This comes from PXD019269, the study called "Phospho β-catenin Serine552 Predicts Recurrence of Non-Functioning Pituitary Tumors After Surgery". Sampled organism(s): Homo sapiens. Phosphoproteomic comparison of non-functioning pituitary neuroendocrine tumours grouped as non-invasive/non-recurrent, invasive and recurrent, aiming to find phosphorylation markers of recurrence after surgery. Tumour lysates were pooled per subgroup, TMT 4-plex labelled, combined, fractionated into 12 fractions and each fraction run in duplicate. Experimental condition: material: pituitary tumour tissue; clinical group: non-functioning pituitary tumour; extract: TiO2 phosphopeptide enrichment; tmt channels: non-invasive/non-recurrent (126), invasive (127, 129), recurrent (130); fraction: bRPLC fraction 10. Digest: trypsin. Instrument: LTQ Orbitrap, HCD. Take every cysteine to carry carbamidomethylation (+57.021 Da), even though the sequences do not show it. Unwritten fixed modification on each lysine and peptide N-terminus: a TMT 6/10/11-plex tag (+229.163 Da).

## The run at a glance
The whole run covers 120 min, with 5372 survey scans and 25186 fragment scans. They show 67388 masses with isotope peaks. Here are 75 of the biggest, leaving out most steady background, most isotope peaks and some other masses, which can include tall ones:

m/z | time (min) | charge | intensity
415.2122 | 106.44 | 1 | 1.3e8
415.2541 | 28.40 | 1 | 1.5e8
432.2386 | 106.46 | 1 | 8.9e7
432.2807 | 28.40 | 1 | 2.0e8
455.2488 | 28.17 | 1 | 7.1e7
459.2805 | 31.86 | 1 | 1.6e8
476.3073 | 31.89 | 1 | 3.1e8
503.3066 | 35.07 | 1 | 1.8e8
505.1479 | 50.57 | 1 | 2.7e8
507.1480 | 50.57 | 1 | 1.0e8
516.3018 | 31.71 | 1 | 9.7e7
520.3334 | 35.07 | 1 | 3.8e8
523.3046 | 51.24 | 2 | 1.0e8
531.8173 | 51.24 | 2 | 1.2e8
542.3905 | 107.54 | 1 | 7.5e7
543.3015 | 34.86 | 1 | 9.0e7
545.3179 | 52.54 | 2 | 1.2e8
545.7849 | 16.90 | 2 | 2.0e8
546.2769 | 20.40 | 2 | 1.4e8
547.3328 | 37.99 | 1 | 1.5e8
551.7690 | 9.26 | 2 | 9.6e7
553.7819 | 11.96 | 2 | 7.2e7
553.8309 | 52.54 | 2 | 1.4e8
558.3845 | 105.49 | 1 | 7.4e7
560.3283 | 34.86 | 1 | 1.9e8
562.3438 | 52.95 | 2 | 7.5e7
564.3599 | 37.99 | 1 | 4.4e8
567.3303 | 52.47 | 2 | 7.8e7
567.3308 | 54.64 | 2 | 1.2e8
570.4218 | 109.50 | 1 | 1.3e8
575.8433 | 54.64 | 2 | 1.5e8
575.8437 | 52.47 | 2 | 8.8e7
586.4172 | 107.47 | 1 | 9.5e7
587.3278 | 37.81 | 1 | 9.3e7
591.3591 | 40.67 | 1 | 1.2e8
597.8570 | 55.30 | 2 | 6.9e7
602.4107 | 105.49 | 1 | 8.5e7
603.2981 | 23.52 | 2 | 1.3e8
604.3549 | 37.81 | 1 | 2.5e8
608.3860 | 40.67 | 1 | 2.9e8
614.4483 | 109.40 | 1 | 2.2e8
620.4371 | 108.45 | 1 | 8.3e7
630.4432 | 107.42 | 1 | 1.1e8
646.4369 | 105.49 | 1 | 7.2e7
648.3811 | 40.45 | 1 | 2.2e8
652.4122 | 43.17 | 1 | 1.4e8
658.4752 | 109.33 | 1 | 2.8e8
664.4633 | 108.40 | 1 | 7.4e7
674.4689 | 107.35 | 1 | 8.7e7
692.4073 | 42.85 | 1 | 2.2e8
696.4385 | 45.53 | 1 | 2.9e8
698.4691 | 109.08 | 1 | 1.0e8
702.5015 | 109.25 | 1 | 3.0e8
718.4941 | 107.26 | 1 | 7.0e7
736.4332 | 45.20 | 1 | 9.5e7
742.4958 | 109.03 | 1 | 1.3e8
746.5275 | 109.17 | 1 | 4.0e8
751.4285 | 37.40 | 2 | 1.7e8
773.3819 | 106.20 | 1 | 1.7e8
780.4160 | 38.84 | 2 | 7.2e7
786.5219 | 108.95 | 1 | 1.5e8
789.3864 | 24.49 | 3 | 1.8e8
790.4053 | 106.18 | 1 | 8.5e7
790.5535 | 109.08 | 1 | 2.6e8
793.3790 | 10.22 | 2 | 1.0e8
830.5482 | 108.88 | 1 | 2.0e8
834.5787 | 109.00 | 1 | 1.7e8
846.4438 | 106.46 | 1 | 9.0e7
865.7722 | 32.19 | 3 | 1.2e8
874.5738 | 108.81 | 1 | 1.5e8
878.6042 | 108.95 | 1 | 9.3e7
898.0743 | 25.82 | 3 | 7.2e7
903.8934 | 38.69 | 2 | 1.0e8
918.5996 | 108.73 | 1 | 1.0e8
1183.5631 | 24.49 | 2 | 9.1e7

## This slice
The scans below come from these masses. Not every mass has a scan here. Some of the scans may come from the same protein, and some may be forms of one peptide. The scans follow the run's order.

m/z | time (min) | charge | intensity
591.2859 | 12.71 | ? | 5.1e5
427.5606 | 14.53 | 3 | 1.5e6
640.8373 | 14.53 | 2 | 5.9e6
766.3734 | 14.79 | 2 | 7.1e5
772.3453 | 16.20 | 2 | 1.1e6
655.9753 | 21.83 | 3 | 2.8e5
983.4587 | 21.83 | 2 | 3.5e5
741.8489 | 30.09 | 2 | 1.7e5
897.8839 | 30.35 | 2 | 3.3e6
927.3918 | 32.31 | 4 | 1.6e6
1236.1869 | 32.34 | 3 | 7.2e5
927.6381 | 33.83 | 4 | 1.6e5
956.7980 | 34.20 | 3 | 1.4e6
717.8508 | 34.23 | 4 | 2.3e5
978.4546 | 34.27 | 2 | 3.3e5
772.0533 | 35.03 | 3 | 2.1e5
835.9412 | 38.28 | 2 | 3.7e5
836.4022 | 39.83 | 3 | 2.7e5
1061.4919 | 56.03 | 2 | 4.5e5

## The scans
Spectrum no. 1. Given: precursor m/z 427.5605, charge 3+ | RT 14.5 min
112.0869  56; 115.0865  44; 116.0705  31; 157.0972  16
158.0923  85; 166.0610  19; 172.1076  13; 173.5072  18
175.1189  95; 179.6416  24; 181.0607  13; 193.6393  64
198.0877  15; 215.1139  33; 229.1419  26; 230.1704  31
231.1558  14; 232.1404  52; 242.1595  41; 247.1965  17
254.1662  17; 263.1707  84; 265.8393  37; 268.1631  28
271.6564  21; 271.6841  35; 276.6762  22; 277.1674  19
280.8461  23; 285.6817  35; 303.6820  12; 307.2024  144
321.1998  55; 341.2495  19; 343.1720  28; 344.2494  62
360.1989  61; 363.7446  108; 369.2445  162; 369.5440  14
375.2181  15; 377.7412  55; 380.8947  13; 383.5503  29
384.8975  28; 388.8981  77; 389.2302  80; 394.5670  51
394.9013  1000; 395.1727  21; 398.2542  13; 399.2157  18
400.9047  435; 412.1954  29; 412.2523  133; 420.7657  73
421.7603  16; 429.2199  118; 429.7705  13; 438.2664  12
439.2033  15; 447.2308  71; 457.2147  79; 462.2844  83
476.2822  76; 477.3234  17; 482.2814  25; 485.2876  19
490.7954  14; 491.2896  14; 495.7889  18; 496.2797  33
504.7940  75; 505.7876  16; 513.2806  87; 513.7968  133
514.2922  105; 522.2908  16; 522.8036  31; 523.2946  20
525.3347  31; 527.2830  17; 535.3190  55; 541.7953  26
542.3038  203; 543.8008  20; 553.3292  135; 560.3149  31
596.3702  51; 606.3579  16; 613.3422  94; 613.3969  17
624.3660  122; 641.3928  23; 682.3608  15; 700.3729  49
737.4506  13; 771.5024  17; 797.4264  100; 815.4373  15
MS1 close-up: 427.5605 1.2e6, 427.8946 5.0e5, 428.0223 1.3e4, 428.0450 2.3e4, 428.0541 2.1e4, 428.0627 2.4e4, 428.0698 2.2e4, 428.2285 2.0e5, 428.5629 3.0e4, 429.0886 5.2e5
Sequence: RPSALS[Phospho]QGR (0.99)
Matched peaks: precursor-H3PO4+++ (394.9013) | y5-H3PO4 (542.3038) | b3-NH3 (553.3292) | b6-H3PO4++ (412.2523) | b4-NH3 (624.3660) | y4-H3PO4 (429.2199) | y8-H3PO4 (797.4264) | y1 (175.1189) | y6-H3PO4 (613.3422) | y1-NH3 (158.0923) | b7-H3PO4++ (476.2822) | b8-H3PO4++ (504.7940) | b1++ (193.6393) | y3 (360.1989) | imm R-NH3 (112.0869) | b5++ (377.7412) | b4++ (321.1998) | y2 (232.1404) | y7-H3PO4 (700.3729) | b3++ (285.6817) | y2-NH3 (215.1139) | cleaved tag (230.1704) | y3-NH3 (343.1720) | b4 (641.3928) | b3-H2O++ (276.6762) | y5-H3PO4++ (271.6564) | b3-NH3++ (277.1674) | y8-H3PO4++ (399.2157) | a4 (613.3969) | y8-H2O++ (439.2033) | b5-NH3 (737.4506)

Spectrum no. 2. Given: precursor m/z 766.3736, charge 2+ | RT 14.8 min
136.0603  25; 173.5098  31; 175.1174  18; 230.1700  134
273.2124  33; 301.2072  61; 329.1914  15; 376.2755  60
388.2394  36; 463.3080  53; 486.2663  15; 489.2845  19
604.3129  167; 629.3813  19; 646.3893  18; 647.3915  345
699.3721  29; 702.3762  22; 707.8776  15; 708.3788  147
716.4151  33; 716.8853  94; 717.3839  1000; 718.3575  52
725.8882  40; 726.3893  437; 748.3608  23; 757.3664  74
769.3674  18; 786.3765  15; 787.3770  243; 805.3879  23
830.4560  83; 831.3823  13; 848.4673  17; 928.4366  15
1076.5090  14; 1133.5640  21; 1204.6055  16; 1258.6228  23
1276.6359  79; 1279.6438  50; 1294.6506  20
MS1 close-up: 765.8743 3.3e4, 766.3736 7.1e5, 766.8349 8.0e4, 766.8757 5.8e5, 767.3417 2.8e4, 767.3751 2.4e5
Sequence: ASTDNS[Phospho]PSSK (0.95)
Matched peaks: precursor-H3PO4++ (717.3839) | y4 (647.3915) | b6-H3PO4 (787.3770) | b4 (604.3129) | cleaved tag (230.1700) | y6-H3PO4 (830.4560) | precursor-H2O++ (757.3664) | b1 (301.2072) | y1 (376.2755) | y2 (463.3080) | b5 (718.3575) | b2 (388.2394) | y5-H3PO4 (716.4151) | a1 (273.2124) | y9-H3PO4 (1133.5640) | b3 (489.2845) | y4-H2O (629.3813) | y6 (928.4366)

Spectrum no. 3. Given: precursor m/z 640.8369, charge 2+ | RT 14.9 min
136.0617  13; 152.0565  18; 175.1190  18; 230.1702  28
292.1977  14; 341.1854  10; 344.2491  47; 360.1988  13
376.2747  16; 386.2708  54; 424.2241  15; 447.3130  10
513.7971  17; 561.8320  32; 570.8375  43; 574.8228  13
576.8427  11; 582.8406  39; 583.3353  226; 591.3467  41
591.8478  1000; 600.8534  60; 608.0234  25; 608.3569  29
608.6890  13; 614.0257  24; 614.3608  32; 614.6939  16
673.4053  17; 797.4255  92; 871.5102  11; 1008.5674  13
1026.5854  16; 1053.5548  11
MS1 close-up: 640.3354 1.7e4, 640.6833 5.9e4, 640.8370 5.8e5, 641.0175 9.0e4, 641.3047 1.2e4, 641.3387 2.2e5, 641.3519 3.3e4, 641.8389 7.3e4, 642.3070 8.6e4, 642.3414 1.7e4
Sequence: RPSALS[Phospho]QGR (0.45); RPS[Phospho]ALSQGR (0.40)
The doubt is over which residue is modified.
Matched peaks (first sequence): precursor-H3PO4++ (591.8478) | y8-H3PO4 (797.4255) | b1 (386.2708) | cleaved tag (230.1702) | y1 (175.1190) | y3 (360.1988) | b8-H3PO4 (1008.5674)

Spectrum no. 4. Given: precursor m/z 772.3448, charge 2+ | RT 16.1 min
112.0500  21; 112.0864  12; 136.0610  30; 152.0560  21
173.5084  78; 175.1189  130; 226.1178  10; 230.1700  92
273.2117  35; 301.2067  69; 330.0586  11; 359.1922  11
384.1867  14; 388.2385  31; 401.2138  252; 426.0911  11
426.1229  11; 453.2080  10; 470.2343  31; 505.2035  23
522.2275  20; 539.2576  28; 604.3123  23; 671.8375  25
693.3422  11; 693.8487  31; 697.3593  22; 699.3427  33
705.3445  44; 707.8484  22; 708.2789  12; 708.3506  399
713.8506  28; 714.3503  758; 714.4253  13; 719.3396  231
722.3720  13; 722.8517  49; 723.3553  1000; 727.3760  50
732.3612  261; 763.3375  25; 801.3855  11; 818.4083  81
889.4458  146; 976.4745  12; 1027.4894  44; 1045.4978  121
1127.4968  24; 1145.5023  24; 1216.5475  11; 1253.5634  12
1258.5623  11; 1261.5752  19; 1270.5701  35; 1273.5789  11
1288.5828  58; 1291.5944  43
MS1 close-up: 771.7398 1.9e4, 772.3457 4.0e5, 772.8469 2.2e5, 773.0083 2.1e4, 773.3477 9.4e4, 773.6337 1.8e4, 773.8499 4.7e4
Sequence: ASSEDVASS[Phospho]PER (0.99)
Matched peaks: precursor-H3PO4++ (723.3553) | y3 (401.2138) | b5 (719.3396) | b7 (889.4458) | y1 (175.1189) | b9-H3PO4 (1045.4978) | cleaved tag (230.1700) | b6 (818.4083) | b1 (301.2067) | y7-H3PO4 (727.3760) | a1 (273.2117) | y4-H3PO4 (470.2343) | b2 (388.2385) | precursor-H2O++ (763.3375) | y11-H3PO4 (1145.5023) | b4 (604.3123) | y3-NH3 (384.1867) | b8 (976.4745) | imm R-NH3 (112.0864)

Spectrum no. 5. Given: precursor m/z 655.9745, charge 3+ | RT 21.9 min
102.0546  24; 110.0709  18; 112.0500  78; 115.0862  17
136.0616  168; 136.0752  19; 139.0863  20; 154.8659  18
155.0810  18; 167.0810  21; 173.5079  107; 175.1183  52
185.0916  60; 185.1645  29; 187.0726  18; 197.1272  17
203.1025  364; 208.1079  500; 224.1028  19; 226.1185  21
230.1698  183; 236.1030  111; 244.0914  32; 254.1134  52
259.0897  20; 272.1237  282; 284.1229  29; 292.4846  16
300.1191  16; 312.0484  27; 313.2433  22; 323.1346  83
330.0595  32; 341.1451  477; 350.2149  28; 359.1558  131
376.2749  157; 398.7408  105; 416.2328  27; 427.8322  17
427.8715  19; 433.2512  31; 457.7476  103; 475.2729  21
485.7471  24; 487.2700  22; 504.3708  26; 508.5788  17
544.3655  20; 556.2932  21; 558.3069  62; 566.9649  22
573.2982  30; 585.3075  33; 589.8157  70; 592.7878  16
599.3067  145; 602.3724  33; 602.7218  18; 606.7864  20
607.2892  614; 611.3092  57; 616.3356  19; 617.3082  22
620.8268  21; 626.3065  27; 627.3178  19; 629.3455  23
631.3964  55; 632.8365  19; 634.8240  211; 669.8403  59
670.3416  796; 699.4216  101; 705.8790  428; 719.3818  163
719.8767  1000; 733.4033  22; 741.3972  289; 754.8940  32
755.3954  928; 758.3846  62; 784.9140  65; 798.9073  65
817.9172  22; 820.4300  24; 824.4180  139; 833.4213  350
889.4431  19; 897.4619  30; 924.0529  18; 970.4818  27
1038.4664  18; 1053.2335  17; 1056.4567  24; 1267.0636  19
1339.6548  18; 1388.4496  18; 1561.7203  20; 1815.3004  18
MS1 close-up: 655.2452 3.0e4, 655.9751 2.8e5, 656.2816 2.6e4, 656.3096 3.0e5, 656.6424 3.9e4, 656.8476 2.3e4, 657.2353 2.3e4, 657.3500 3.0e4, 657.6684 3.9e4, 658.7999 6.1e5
Sequence: GEAAAERPGEAAVASS[Phospho]PS (0.98)
Matched peaks: b13++ (719.8767) | b14++ (755.3954) | b12++ (670.3416) | y2 (203.1025) | b16-H3PO4++ (833.4213) | y3-H3PO4 (272.1237) | b11++ (634.8240) | cleaved tag (230.1698) | b10++ (599.3067) | y4-H3PO4 (359.1558) | b7++ (457.7476) | b15++ (798.9073) | b6 (758.3846) | b4 (558.3069) | y2-H2O (185.0916) | b7-NH3 (897.4619) | int(PGE) (284.1229) | b2 (416.2328) | b11-NH3++ (626.3065) | imm E (102.0546) | b5 (629.3455) | b3 (487.2700) | int(GE) (187.0726) | int(PG) (155.0810)

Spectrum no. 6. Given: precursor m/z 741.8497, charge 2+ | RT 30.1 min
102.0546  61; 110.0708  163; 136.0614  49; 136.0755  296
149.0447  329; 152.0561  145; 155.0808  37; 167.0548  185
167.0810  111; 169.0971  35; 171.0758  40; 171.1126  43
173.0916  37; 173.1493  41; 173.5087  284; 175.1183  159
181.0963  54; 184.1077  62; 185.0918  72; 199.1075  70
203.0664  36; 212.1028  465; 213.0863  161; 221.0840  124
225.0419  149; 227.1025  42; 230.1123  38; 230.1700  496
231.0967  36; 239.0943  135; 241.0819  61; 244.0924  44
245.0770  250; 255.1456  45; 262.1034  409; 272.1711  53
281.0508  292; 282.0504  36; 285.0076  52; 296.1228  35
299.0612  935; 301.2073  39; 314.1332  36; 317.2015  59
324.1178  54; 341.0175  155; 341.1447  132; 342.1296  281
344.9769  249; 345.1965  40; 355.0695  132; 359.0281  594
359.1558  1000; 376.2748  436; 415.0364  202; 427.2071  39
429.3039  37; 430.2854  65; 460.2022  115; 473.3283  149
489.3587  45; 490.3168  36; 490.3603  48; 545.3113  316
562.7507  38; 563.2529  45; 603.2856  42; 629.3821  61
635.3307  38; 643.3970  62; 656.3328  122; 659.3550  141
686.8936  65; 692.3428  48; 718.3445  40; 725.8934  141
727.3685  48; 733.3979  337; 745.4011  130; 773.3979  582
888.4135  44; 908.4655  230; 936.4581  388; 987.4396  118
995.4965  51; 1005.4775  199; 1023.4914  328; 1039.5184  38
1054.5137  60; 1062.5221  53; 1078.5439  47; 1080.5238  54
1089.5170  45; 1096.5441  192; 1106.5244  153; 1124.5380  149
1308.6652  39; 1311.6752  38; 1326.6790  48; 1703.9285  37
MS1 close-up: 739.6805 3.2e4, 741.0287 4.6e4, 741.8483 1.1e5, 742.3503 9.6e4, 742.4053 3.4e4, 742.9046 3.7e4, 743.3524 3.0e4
Sequence: SLDNNYSTPNE (0.99)
Matched peaks: y3 (359.1558) | b5 (773.3979) | cleaved tag (230.1700) | y2 (262.1034) | b6 (936.4581) | b7 (1023.4914) | b3 (545.3113) | imm Y (136.0755) | y3-NH3 (342.1296) | y2-NH3 (245.0770) | a6 (908.4655) | b7-H2O (1005.4775) | a8 (1096.5441) | b8-H2O (1106.5244) | b8 (1124.5380) | b4 (659.3550) | y3-H2O (341.1447) | a5 (745.4011) | y4 (460.2022) | b2 (430.2854) | imm E (102.0546) | b1 (317.2015) | a7 (995.4965) | y2-H2O (244.0924)

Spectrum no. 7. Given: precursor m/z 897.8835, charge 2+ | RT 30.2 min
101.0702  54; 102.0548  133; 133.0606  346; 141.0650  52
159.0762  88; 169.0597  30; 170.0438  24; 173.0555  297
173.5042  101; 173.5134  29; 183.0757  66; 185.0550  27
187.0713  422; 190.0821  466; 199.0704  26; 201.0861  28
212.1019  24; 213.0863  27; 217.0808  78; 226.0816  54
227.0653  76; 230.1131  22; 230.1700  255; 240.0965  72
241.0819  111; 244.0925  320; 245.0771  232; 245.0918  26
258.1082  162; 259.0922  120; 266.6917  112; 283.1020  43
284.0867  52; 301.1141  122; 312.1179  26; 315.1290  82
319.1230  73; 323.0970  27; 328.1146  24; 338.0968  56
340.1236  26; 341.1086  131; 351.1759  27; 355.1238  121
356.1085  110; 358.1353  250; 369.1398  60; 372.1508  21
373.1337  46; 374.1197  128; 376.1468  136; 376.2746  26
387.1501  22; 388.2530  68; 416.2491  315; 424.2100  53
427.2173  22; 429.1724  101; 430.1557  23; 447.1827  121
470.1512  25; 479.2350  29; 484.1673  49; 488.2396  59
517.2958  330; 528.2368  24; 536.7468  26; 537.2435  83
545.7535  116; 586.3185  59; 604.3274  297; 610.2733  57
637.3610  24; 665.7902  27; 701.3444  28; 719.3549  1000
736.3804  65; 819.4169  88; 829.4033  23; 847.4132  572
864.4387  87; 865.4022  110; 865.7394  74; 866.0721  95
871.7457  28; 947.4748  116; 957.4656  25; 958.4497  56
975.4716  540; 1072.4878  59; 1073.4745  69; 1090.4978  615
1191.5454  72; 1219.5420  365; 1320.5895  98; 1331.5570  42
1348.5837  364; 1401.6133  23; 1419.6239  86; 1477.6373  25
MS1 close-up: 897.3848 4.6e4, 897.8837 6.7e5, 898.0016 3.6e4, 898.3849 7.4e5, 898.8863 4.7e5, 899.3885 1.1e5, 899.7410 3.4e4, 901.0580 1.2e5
Sequence: WTSDQQDEEAGEGN (0.99)
Matched peaks: b4 (719.3549) | b7 (1090.4978) | b5 (847.4132) | b6 (975.4716) | y2 (190.0821) | int(GE) (187.0713) | b8 (1219.5420) | b9 (1348.5837) | y1 (133.0606) | b2 (517.2958) | int(DQ) (244.0925) | b1 (416.2491) | b3 (604.3274) | y2-NH3 (173.0555) | cleaved tag (230.1700) | y4-H2O (358.1353) | int(DE) (245.0771) | int(EAG) (258.1082) | y4 (376.1468) | imm E (102.0548) | int(DEE) (374.1197) | y3-H2O (301.1141) | y5 (447.1827) | int(QDE-H2O) (355.1238) | int(EE) (259.0922) | a6 (947.4748) | int(EE-H2O) (241.0819) | int(DEE-H2O) (356.1085) | y5-H2O (429.1724) | a9 (1320.5895) | a5 (819.4169) | int(GE-CO) (159.0762) | b10 (1419.6239) | int(AGEG) (315.1290) | int(DE-CO) (217.0808) | int(DE-H2O) (227.0653) | y3 (319.1230) | int(EAG-H2O) (240.0965) | a8 (1191.5454) | b7-NH3 (1073.4745) | a1 (388.2530) | int(EA-H2O) (183.0757) | b3-H2O (586.3185) | b7-H2O (1072.4878) | b6-NH3 (958.4497) | imm Q (101.0702) | int(QDE) (373.1337) | b9-NH3 (1331.5570) | int(GE-H2O) (169.0597) | int(EA) (201.0861) | b4-H2O (701.3444) | b6-H2O (957.4656) | b10-H2O (1401.6133) | y5-NH3 (430.1557) | b5-H2O (829.4033) | int(EEAG) (387.1501) | int(DQQ) (372.1508)

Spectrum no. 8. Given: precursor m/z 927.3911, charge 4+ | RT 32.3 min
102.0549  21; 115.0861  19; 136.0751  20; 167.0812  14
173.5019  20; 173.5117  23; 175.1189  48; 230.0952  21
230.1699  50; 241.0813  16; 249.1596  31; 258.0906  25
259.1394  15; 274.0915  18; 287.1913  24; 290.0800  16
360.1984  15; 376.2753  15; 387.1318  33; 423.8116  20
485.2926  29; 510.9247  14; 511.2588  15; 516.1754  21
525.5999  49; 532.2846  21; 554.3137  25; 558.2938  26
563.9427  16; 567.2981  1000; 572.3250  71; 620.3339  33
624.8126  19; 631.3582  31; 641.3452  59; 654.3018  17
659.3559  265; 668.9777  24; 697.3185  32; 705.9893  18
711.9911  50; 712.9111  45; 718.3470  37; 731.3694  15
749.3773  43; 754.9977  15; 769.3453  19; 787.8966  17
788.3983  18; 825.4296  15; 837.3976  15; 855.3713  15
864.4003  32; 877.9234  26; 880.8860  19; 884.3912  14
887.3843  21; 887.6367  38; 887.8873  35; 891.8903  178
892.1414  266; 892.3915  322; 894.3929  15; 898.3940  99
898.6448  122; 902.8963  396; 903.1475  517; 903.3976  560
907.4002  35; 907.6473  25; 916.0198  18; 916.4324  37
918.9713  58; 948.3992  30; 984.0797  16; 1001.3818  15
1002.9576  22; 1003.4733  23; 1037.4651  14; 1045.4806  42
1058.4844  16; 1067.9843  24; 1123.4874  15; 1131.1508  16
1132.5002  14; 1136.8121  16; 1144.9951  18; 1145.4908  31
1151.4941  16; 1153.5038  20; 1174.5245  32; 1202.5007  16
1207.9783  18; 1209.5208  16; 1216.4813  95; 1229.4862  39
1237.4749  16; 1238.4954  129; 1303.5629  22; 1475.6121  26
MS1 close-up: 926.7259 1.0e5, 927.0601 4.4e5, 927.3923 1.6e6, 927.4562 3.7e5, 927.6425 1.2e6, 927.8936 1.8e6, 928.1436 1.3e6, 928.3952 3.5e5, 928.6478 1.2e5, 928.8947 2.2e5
Sequence: GPTSSPCEEEGDEGEEDRTS[Phospho]DLRDEASSVTR (0.60); GPTSSPCEEEGDEGEEDRT[Phospho]SDLRDEASSVTR (0.35)
The doubt is over which residue is modified.
Matched peaks (first sequence): y10++ (567.2981) | precursor-H3PO4++++ iso2 (903.3976) | precursor-H3PO4++++ iso1 (903.1475) | precursor-H3PO4++++ (902.8963) | b5 (659.3559) | b21-H3PO4++ (1238.4954) | b4 (572.3250) | b5-H2O (641.3452) | cleaved tag (230.1699) | y1 (175.1189) | y7 (749.3773) | b8 (1045.4806) | b7 (916.4324) | y6 (620.3339) | int(PCE) (387.1318) | b9 (1174.5245) | y8 (864.4003) | a5 (631.3582) | b3 (485.2926) | b12 (1475.6121) | y10-H2O++ (558.2938) | int(PC) (258.0906) | b4-H2O (554.3137) | b1 (287.1913) | y9-NH3 (1003.4733) | b10 (1303.5629) | y18-H3PO4++ (1002.9576) | imm E (102.0549) | int(PC-CO) (230.0952) | int(PCEE) (516.1754) | y21-H3PO4++ (1153.5038) | y11++ (624.8126) | y14-H3PO4++ iso1 (788.3983) | y14-H3PO4++ (787.8966) | y21++ (1202.5007) | int(CE) (290.0800) | y2-NH3 (259.1394) | y15++ (894.3929) | y7-H2O (731.3694)

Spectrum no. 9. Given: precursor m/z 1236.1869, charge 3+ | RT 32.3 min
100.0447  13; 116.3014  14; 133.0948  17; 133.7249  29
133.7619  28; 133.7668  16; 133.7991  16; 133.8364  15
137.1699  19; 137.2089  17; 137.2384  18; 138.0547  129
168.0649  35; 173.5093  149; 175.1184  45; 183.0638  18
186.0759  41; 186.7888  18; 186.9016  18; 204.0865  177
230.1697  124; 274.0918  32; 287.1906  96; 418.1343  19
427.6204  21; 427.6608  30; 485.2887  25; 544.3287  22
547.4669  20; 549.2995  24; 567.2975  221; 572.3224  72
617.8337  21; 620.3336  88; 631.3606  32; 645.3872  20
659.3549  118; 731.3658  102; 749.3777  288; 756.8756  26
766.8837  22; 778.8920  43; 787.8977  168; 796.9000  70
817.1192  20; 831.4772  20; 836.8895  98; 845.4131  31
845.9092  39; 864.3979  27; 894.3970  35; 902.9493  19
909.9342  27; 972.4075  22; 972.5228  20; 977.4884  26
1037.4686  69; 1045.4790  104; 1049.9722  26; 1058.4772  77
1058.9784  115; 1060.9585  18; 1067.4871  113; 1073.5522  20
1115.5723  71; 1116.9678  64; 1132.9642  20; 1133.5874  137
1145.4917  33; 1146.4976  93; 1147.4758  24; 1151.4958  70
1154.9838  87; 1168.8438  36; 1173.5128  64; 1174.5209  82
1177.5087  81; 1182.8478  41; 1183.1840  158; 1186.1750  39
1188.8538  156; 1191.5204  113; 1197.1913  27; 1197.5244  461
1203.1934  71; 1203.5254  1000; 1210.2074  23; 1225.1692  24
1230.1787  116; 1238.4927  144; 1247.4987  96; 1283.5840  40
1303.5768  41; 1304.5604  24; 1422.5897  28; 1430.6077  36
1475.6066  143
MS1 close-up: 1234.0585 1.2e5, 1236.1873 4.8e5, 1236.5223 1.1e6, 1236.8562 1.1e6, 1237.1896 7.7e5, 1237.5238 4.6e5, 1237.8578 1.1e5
Sequence: GPTSSPCEEEGDEGEEDRTS[Phospho]DLRDEASSVTR (0.55); GPTSSPCEEEGDEGEEDRT[Phospho]SDLRDEASSVTR (0.45)
The doubt is over which residue is modified.
Matched peaks (first sequence): precursor-H3PO4+++ (1203.5254) | y7 (749.3777) | y10++ (567.2975) | y14-H3PO4++ (787.8977) | b21-H3PO4++ (1238.4927) | b12 (1475.6066) | y10 (1133.5874) | cleaved tag (230.1697) | b5 (659.3549) | precursor-H2O+++ (1230.1787) | y19-H3PO4++ (1067.4871) | b8 (1045.4790) | y7-H2O (731.3658) | y14++ (836.8895) | b1 (287.1906) | y6 (620.3336) | b9 (1174.5209) | b4 (572.3224) | y10-H2O (1115.5723) | y1 (175.1184) | y15-H3PO4++ iso1 (845.9092) | b24-H3PO4++ (1430.6077) | y15++ (894.3970) | a5 (631.3606) | y15-H3PO4++ (845.4131) | y8 (864.3979) | y16-H3PO4++ (909.9342) | b3 (485.2887) | y5 (549.2995) | a4 (544.3287)

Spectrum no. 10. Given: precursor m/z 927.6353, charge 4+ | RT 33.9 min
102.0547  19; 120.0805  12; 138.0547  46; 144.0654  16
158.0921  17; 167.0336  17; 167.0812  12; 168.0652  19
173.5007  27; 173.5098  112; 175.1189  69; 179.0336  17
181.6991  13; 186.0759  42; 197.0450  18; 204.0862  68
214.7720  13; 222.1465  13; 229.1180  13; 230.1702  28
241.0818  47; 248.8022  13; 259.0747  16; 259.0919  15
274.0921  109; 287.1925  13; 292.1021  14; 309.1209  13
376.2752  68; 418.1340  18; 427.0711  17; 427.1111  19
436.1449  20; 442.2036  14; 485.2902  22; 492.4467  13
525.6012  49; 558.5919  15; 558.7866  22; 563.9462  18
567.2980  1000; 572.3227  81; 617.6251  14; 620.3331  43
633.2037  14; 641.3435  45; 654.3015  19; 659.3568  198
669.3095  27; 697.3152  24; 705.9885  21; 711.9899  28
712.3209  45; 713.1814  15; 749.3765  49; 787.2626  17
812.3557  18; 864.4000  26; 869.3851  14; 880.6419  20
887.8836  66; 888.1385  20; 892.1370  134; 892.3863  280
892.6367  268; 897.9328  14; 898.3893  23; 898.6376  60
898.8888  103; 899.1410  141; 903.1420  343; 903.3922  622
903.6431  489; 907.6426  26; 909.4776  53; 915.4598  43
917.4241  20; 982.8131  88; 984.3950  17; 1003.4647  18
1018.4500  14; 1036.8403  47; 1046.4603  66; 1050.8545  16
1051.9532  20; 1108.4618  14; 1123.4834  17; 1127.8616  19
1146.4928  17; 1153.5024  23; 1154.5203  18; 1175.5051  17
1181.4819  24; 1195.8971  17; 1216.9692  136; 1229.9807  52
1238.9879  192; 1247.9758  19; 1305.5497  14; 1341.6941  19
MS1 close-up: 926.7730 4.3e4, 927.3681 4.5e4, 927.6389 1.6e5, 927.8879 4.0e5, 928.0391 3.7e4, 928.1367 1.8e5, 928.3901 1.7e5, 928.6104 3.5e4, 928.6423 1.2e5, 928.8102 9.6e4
Sequence: GPTSSPCEEEGDEGEEDRTS[Phospho]DLRDEASSVTR selected as M+1 (0.55); GPTSSPCEEEGDEGEEDRT[Phospho]SDLRDEASSVTR selected as M+1 (0.35); another sequence or form (0.10)
The doubt is over which residue is modified.
Matched peaks (first sequence): y10++ (567.2980) | b5 (659.3568) | b4 (572.3227) | y1 (175.1189) | b20++ (1229.9807) | y7 (749.3765) | b5-H2O (641.3435) | y6 (620.3331) | cleaved tag (230.1702) | y8 (864.4000) | y21-H3PO4++ (1153.5024) | b3 (485.2902) | y10-NH3++ (558.7866) | y18++ (1051.9532) | imm E (102.0547) | y9-NH3 (1003.4647) | b19++ (1146.4928) | y25+++ (984.3950) | y1-NH3 (158.0921) | y29+++ (1108.4618) | b1 (287.1925)

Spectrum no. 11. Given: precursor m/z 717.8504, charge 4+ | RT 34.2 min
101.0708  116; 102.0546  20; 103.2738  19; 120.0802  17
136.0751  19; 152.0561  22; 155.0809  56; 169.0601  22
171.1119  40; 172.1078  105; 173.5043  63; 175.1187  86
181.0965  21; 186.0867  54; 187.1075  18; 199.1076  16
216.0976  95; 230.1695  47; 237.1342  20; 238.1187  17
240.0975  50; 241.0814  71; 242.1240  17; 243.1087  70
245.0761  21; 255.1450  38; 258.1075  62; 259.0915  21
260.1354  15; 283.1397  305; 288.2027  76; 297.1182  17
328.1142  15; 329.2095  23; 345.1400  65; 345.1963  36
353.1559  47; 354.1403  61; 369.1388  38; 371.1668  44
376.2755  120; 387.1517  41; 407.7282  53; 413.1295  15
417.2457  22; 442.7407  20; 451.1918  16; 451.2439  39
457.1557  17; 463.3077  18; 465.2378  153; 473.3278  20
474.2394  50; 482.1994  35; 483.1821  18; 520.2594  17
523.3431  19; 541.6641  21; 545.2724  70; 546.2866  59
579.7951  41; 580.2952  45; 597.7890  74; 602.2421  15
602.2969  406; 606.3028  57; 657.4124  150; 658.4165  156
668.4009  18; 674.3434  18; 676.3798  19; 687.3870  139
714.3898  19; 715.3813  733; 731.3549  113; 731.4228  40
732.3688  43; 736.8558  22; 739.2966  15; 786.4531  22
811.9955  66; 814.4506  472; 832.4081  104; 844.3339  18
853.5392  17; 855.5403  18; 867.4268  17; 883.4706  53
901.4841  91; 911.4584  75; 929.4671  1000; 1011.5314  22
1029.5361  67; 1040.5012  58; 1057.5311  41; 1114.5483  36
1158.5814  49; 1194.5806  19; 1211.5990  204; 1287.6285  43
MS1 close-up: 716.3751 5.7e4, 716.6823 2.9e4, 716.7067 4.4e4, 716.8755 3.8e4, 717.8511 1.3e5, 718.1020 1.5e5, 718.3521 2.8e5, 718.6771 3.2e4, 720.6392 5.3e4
Sequence: DEAGIVSQEEQGGQPGQPTGQEELR (0.99)
Matched peaks: y8 (929.4671) | b5 (715.3813) | b6 (814.4506) | b4 (602.2969) | int(GQP) (283.1397) | y11 (1211.5990) | y8++ (465.2378) | a5 (687.3870) | imm Q (101.0708) | y7 (832.4081) | int(SQ) (216.0976) | b7 (901.4841) | y1 (175.1187) | y2 (288.2027) | y8-H2O (911.4584) | y11-NH3++ (597.7890) | int(EE-H2O) (241.0814) | b3 (545.2724) | int(QGG) (243.1087) | b8 (1029.5361) | int(SQE) (345.1400) | int(QE) (258.1075) | y4 (546.2866) | y9-NH3 (1040.5012) | y11++ (606.3028) | int(PG) (155.0809) | int(QG) (186.0867) | b7-H2O (883.4706) | int(QE-H2O) (240.0975) | b2 (474.2394) | b9 (1158.5814) | cleaved tag (230.1695) | int(QGGQ) (371.1668) | b10 (1287.6285) | int(QEE) (387.1517) | y9 (1057.5311) | int(GI) (171.1119) | int(QEE-H2O) (369.1388) | y10 (1114.5483) | b1 (345.1963) | a6 (786.4531) | b8-H2O (1011.5314) | y3 (417.2457) | int(PT-H2O) (181.0965) | int(EE) (259.0915) | imm E (102.0546) | y11-NH3 (1194.5806) | y5 (674.3434) | int(VS) (187.1075) | y9-H2O++ (520.2594) | int(PT) (199.1076)

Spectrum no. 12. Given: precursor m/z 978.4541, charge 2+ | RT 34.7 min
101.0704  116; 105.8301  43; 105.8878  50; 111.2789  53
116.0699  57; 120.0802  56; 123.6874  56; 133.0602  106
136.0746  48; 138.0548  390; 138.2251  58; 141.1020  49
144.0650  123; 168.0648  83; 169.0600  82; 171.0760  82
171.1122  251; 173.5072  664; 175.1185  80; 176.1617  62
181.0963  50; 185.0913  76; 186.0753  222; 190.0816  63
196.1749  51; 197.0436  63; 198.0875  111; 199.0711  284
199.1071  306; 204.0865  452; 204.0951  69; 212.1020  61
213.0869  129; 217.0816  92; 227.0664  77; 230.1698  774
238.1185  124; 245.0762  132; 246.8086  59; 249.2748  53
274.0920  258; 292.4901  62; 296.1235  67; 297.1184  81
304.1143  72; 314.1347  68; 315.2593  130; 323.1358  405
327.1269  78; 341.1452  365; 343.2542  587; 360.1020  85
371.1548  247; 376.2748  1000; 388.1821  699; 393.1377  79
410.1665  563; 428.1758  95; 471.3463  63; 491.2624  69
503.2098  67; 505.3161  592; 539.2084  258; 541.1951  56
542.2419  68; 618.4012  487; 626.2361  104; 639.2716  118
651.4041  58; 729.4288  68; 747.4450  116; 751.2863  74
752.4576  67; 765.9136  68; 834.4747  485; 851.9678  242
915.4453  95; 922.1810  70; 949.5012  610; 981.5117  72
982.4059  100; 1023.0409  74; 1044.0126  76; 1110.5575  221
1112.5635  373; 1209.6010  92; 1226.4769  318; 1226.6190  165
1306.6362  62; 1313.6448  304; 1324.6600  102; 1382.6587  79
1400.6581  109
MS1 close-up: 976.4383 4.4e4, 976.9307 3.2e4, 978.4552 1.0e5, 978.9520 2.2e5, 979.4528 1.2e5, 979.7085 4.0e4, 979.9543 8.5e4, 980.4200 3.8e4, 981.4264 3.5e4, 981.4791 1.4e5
Sequence: LPPNTNDEVDEDPTGN (0.90)
Matched peaks: cleaved tag (230.1698) | y4 (388.1821) | b1 (343.2542) | y4-NH3 (371.1548) | b8 (1110.5575) | a1 (315.2593) | y1 (133.0602) | b10 (1324.6600) | b7 (981.5117) | y5 (503.2098) | b5 (752.4576) | y2 (190.0816) | b10-H2O (1306.6362) | b4 (651.4041)

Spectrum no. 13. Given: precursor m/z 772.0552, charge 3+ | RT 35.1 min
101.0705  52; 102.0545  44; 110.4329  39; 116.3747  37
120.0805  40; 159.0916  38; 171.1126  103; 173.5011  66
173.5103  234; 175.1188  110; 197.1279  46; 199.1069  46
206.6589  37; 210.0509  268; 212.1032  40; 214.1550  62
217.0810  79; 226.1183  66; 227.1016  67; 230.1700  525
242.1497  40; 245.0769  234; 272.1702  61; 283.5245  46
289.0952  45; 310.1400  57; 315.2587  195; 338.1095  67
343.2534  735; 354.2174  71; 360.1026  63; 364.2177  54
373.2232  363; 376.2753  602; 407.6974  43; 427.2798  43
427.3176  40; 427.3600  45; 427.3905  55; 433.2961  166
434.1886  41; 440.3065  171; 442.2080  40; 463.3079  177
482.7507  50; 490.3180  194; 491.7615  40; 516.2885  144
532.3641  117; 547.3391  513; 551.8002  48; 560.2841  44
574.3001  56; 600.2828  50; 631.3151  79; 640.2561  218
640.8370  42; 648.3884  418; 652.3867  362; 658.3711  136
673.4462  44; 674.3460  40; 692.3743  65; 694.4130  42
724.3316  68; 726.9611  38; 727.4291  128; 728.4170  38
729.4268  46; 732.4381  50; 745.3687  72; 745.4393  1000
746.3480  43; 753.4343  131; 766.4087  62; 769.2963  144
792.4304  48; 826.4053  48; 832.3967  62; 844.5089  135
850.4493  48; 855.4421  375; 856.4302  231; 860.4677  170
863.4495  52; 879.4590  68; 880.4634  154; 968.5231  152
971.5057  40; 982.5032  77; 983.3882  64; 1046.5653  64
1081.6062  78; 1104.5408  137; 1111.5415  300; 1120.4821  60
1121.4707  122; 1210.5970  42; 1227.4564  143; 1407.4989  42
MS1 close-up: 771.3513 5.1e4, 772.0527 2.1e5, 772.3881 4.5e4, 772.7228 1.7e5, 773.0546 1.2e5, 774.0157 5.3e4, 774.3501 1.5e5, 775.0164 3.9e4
Sequence: LPPN[Deamidated]TNDEVDEDPTGNK (0.98)
Matched peaks: y5 (745.4393) | b1 (343.2534) | y1 (376.2753) | cleaved tag (230.1700) | y3 (547.3391) | y4 (648.3884) | y5++ (373.2232) | b4 (652.3867) | b8 (1111.5415) | int(DE) (245.0769) | int(PPN[Deamidated]TND) (640.2561) | a1 (315.2587) | y2 (490.3180) | b2 (440.3065) | y6 (860.4677) | y8 (1104.5408) | b5 (753.4343) | y5-H2O (727.4291) | int(PT-CO) (171.1126) | int(N[Deamidated]T) (217.0810) | b7 (982.5032) | int(DED) (360.1026) | int(PPN[Deamidated]) (310.1400) | y5-H2O++ (364.2177) | b6-NH3 (850.4493) | int(PT) (199.1069) | imm E (102.0545) | y7-H2O (971.5057) | y5-NH3 (728.4170)

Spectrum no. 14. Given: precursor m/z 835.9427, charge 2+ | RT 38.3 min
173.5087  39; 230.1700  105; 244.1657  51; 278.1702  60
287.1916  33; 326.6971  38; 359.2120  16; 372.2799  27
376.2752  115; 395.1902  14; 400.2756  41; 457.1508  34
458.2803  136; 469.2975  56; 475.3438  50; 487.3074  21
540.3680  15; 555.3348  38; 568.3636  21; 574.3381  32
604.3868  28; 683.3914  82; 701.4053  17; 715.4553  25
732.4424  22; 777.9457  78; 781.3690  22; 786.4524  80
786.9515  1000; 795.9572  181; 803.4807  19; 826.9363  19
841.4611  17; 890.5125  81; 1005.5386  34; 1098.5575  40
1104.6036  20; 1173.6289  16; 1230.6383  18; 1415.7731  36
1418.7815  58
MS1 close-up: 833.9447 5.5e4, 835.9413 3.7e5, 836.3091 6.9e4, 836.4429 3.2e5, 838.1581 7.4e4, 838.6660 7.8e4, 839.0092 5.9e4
Sequence: GLS[Phospho]VDSAQEVK (0.99)
Matched peaks: precursor-H3PO4++ (786.9515) | y1 (376.2752) | cleaved tag (230.1700) | b5-H3PO4 (683.3914) | y6 (890.5125) | y5-NH3 (786.4524) | b3-H3PO4 (469.2975) | y2 (475.3438) | b2 (400.2756) | b9-H3PO4 (1098.5575) | y7 (1005.5386) | b1 (287.1916) | y3 (604.3868) | a2 (372.2799) | y4 (732.4424) | b5 (781.3690) | b4-H3PO4 (568.3636) | y8 (1104.6036) | y5 (803.4807) | precursor-H2O++ (826.9363) | b7-H3PO4 (841.4611) | y9-H3PO4 (1173.6289)

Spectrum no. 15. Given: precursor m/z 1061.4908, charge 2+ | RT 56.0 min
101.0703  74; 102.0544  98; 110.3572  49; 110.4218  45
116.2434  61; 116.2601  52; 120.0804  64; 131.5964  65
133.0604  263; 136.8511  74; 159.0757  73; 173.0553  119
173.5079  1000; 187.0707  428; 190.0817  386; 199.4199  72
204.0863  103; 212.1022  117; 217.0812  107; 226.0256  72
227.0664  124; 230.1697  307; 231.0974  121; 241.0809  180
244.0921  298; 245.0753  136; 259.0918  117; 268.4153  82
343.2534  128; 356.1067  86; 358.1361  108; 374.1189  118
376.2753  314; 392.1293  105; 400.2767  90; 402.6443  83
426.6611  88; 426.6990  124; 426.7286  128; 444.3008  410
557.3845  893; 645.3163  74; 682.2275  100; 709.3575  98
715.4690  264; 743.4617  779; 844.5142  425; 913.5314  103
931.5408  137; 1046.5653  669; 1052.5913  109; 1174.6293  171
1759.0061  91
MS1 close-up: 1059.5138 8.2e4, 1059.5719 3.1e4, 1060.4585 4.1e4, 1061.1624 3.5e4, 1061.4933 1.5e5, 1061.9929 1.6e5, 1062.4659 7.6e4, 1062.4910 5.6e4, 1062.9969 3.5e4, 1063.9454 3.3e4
Against scan 7, the neutral mass is about 327.21 Da heavier. Recurring here: scan 7's y1 and y2. Moved by the same mass: that scan's b1 to 743.4617 (b4 here), b2 to 844.5142 (b5 here), b3 to 931.5408 (b6 here), b4 to 1046.5653 (b7 here), b5 to 1174.6293 (b8 here).
Sequence: LTLWTSDQQDEEAGEGN (0.99)
Matched peaks: b3 (557.3845) | b4 (743.4617) | b7 (1046.5653) | int(GE) (187.0707) | b5 (844.5142) | b2 (444.3008) | y2 (190.0817) | cleaved tag (230.1697) | int(DQ) (244.0921) | a4 (715.4690) | y1 (133.0604) | int(EE-H2O) (241.0809) | b8 (1174.6293) | b6 (931.5408) | int(DE) (245.0753) | b1 (343.2534) | int(DE-H2O) (227.0664) | int(EE-CO) (231.0974) | y2-NH3 (173.0553) | int(DEE) (374.1189) | int(EE) (259.0918) | y4-H2O (358.1361) | int(DE-CO) (217.0812) | b6-H2O (913.5314) | imm E (102.0544) | int(DEE-H2O) (356.1067) | imm Q (101.0703) | int(GE-CO) (159.0757)

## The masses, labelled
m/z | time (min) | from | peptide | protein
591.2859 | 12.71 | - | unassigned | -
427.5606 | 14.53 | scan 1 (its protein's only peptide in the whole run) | RPSALS[Phospho]QGR | GP1BA (rests on one peptide)
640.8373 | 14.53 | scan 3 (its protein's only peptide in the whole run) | RPSALS[Phospho]QGR (site uncertain) | GP1BA (rests on one peptide)
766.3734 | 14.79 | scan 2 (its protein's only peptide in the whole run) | ASTDNS[Phospho]PSSK | GAP43 (rests on one peptide)
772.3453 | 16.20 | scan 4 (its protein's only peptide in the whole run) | ASSEDVASS[Phospho]PER | LRMDA (rests on one peptide)
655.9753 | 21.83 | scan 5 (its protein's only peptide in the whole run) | GEAAAERPGEAAVASS[Phospho]PS | MARCKS (rests on one peptide)
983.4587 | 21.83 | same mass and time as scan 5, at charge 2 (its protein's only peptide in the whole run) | GEAAAERPGEAAVASS[Phospho]PS | MARCKS (rests on one peptide)
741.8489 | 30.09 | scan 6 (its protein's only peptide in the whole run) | SLDNNYSTPNE | CTNND1 (rests on one peptide)
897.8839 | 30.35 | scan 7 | WTSDQQDEEAGEGN | YWHAH
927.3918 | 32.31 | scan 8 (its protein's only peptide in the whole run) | GPTSSPCEEEGDEGEEDRTS[Phospho]DLRDEASSVTR (site uncertain) | ZC3H18 (rests on one peptide)
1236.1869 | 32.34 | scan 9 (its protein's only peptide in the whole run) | GPTSSPCEEEGDEGEEDRTS[Phospho]DLRDEASSVTR (site uncertain) | ZC3H18 (rests on one peptide)
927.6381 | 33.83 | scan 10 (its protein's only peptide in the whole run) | GPTSSPCEEEGDEGEEDRTS[Phospho]DLRDEASSVTR selected as M+1 (site uncertain) | ZC3H18 (rests on one peptide)
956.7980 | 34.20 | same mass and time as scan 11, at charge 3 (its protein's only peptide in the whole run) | DEAGIVSQEEQGGQPGQPTGQEELR | WDR81 (rests on one peptide)
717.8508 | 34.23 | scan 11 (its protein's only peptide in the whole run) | DEAGIVSQEEQGGQPGQPTGQEELR | WDR81 (rests on one peptide)
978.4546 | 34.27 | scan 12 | LPPNTNDEVDEDPTGN | SF3B3
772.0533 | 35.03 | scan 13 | LPPN[Deamidated]TNDEVDEDPTGNK | SF3B3
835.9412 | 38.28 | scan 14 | GLS[Phospho]VDSAQEVK | TRRAP
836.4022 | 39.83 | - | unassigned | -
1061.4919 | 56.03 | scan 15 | LTLWTSDQQDEEAGEGN | YWHAH

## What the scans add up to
- Scans 7 and 15: 2 peptides of 14-3-3 protein eta (YWHAH, Q04917). These scans cover residues 230-246 of its 246 residues.
- Scans 12 and 13: 2 peptides of Splicing factor 3B subunit 3 (SF3B3, Q15393). These scans cover residues 1058-1074 of its 1217 residues.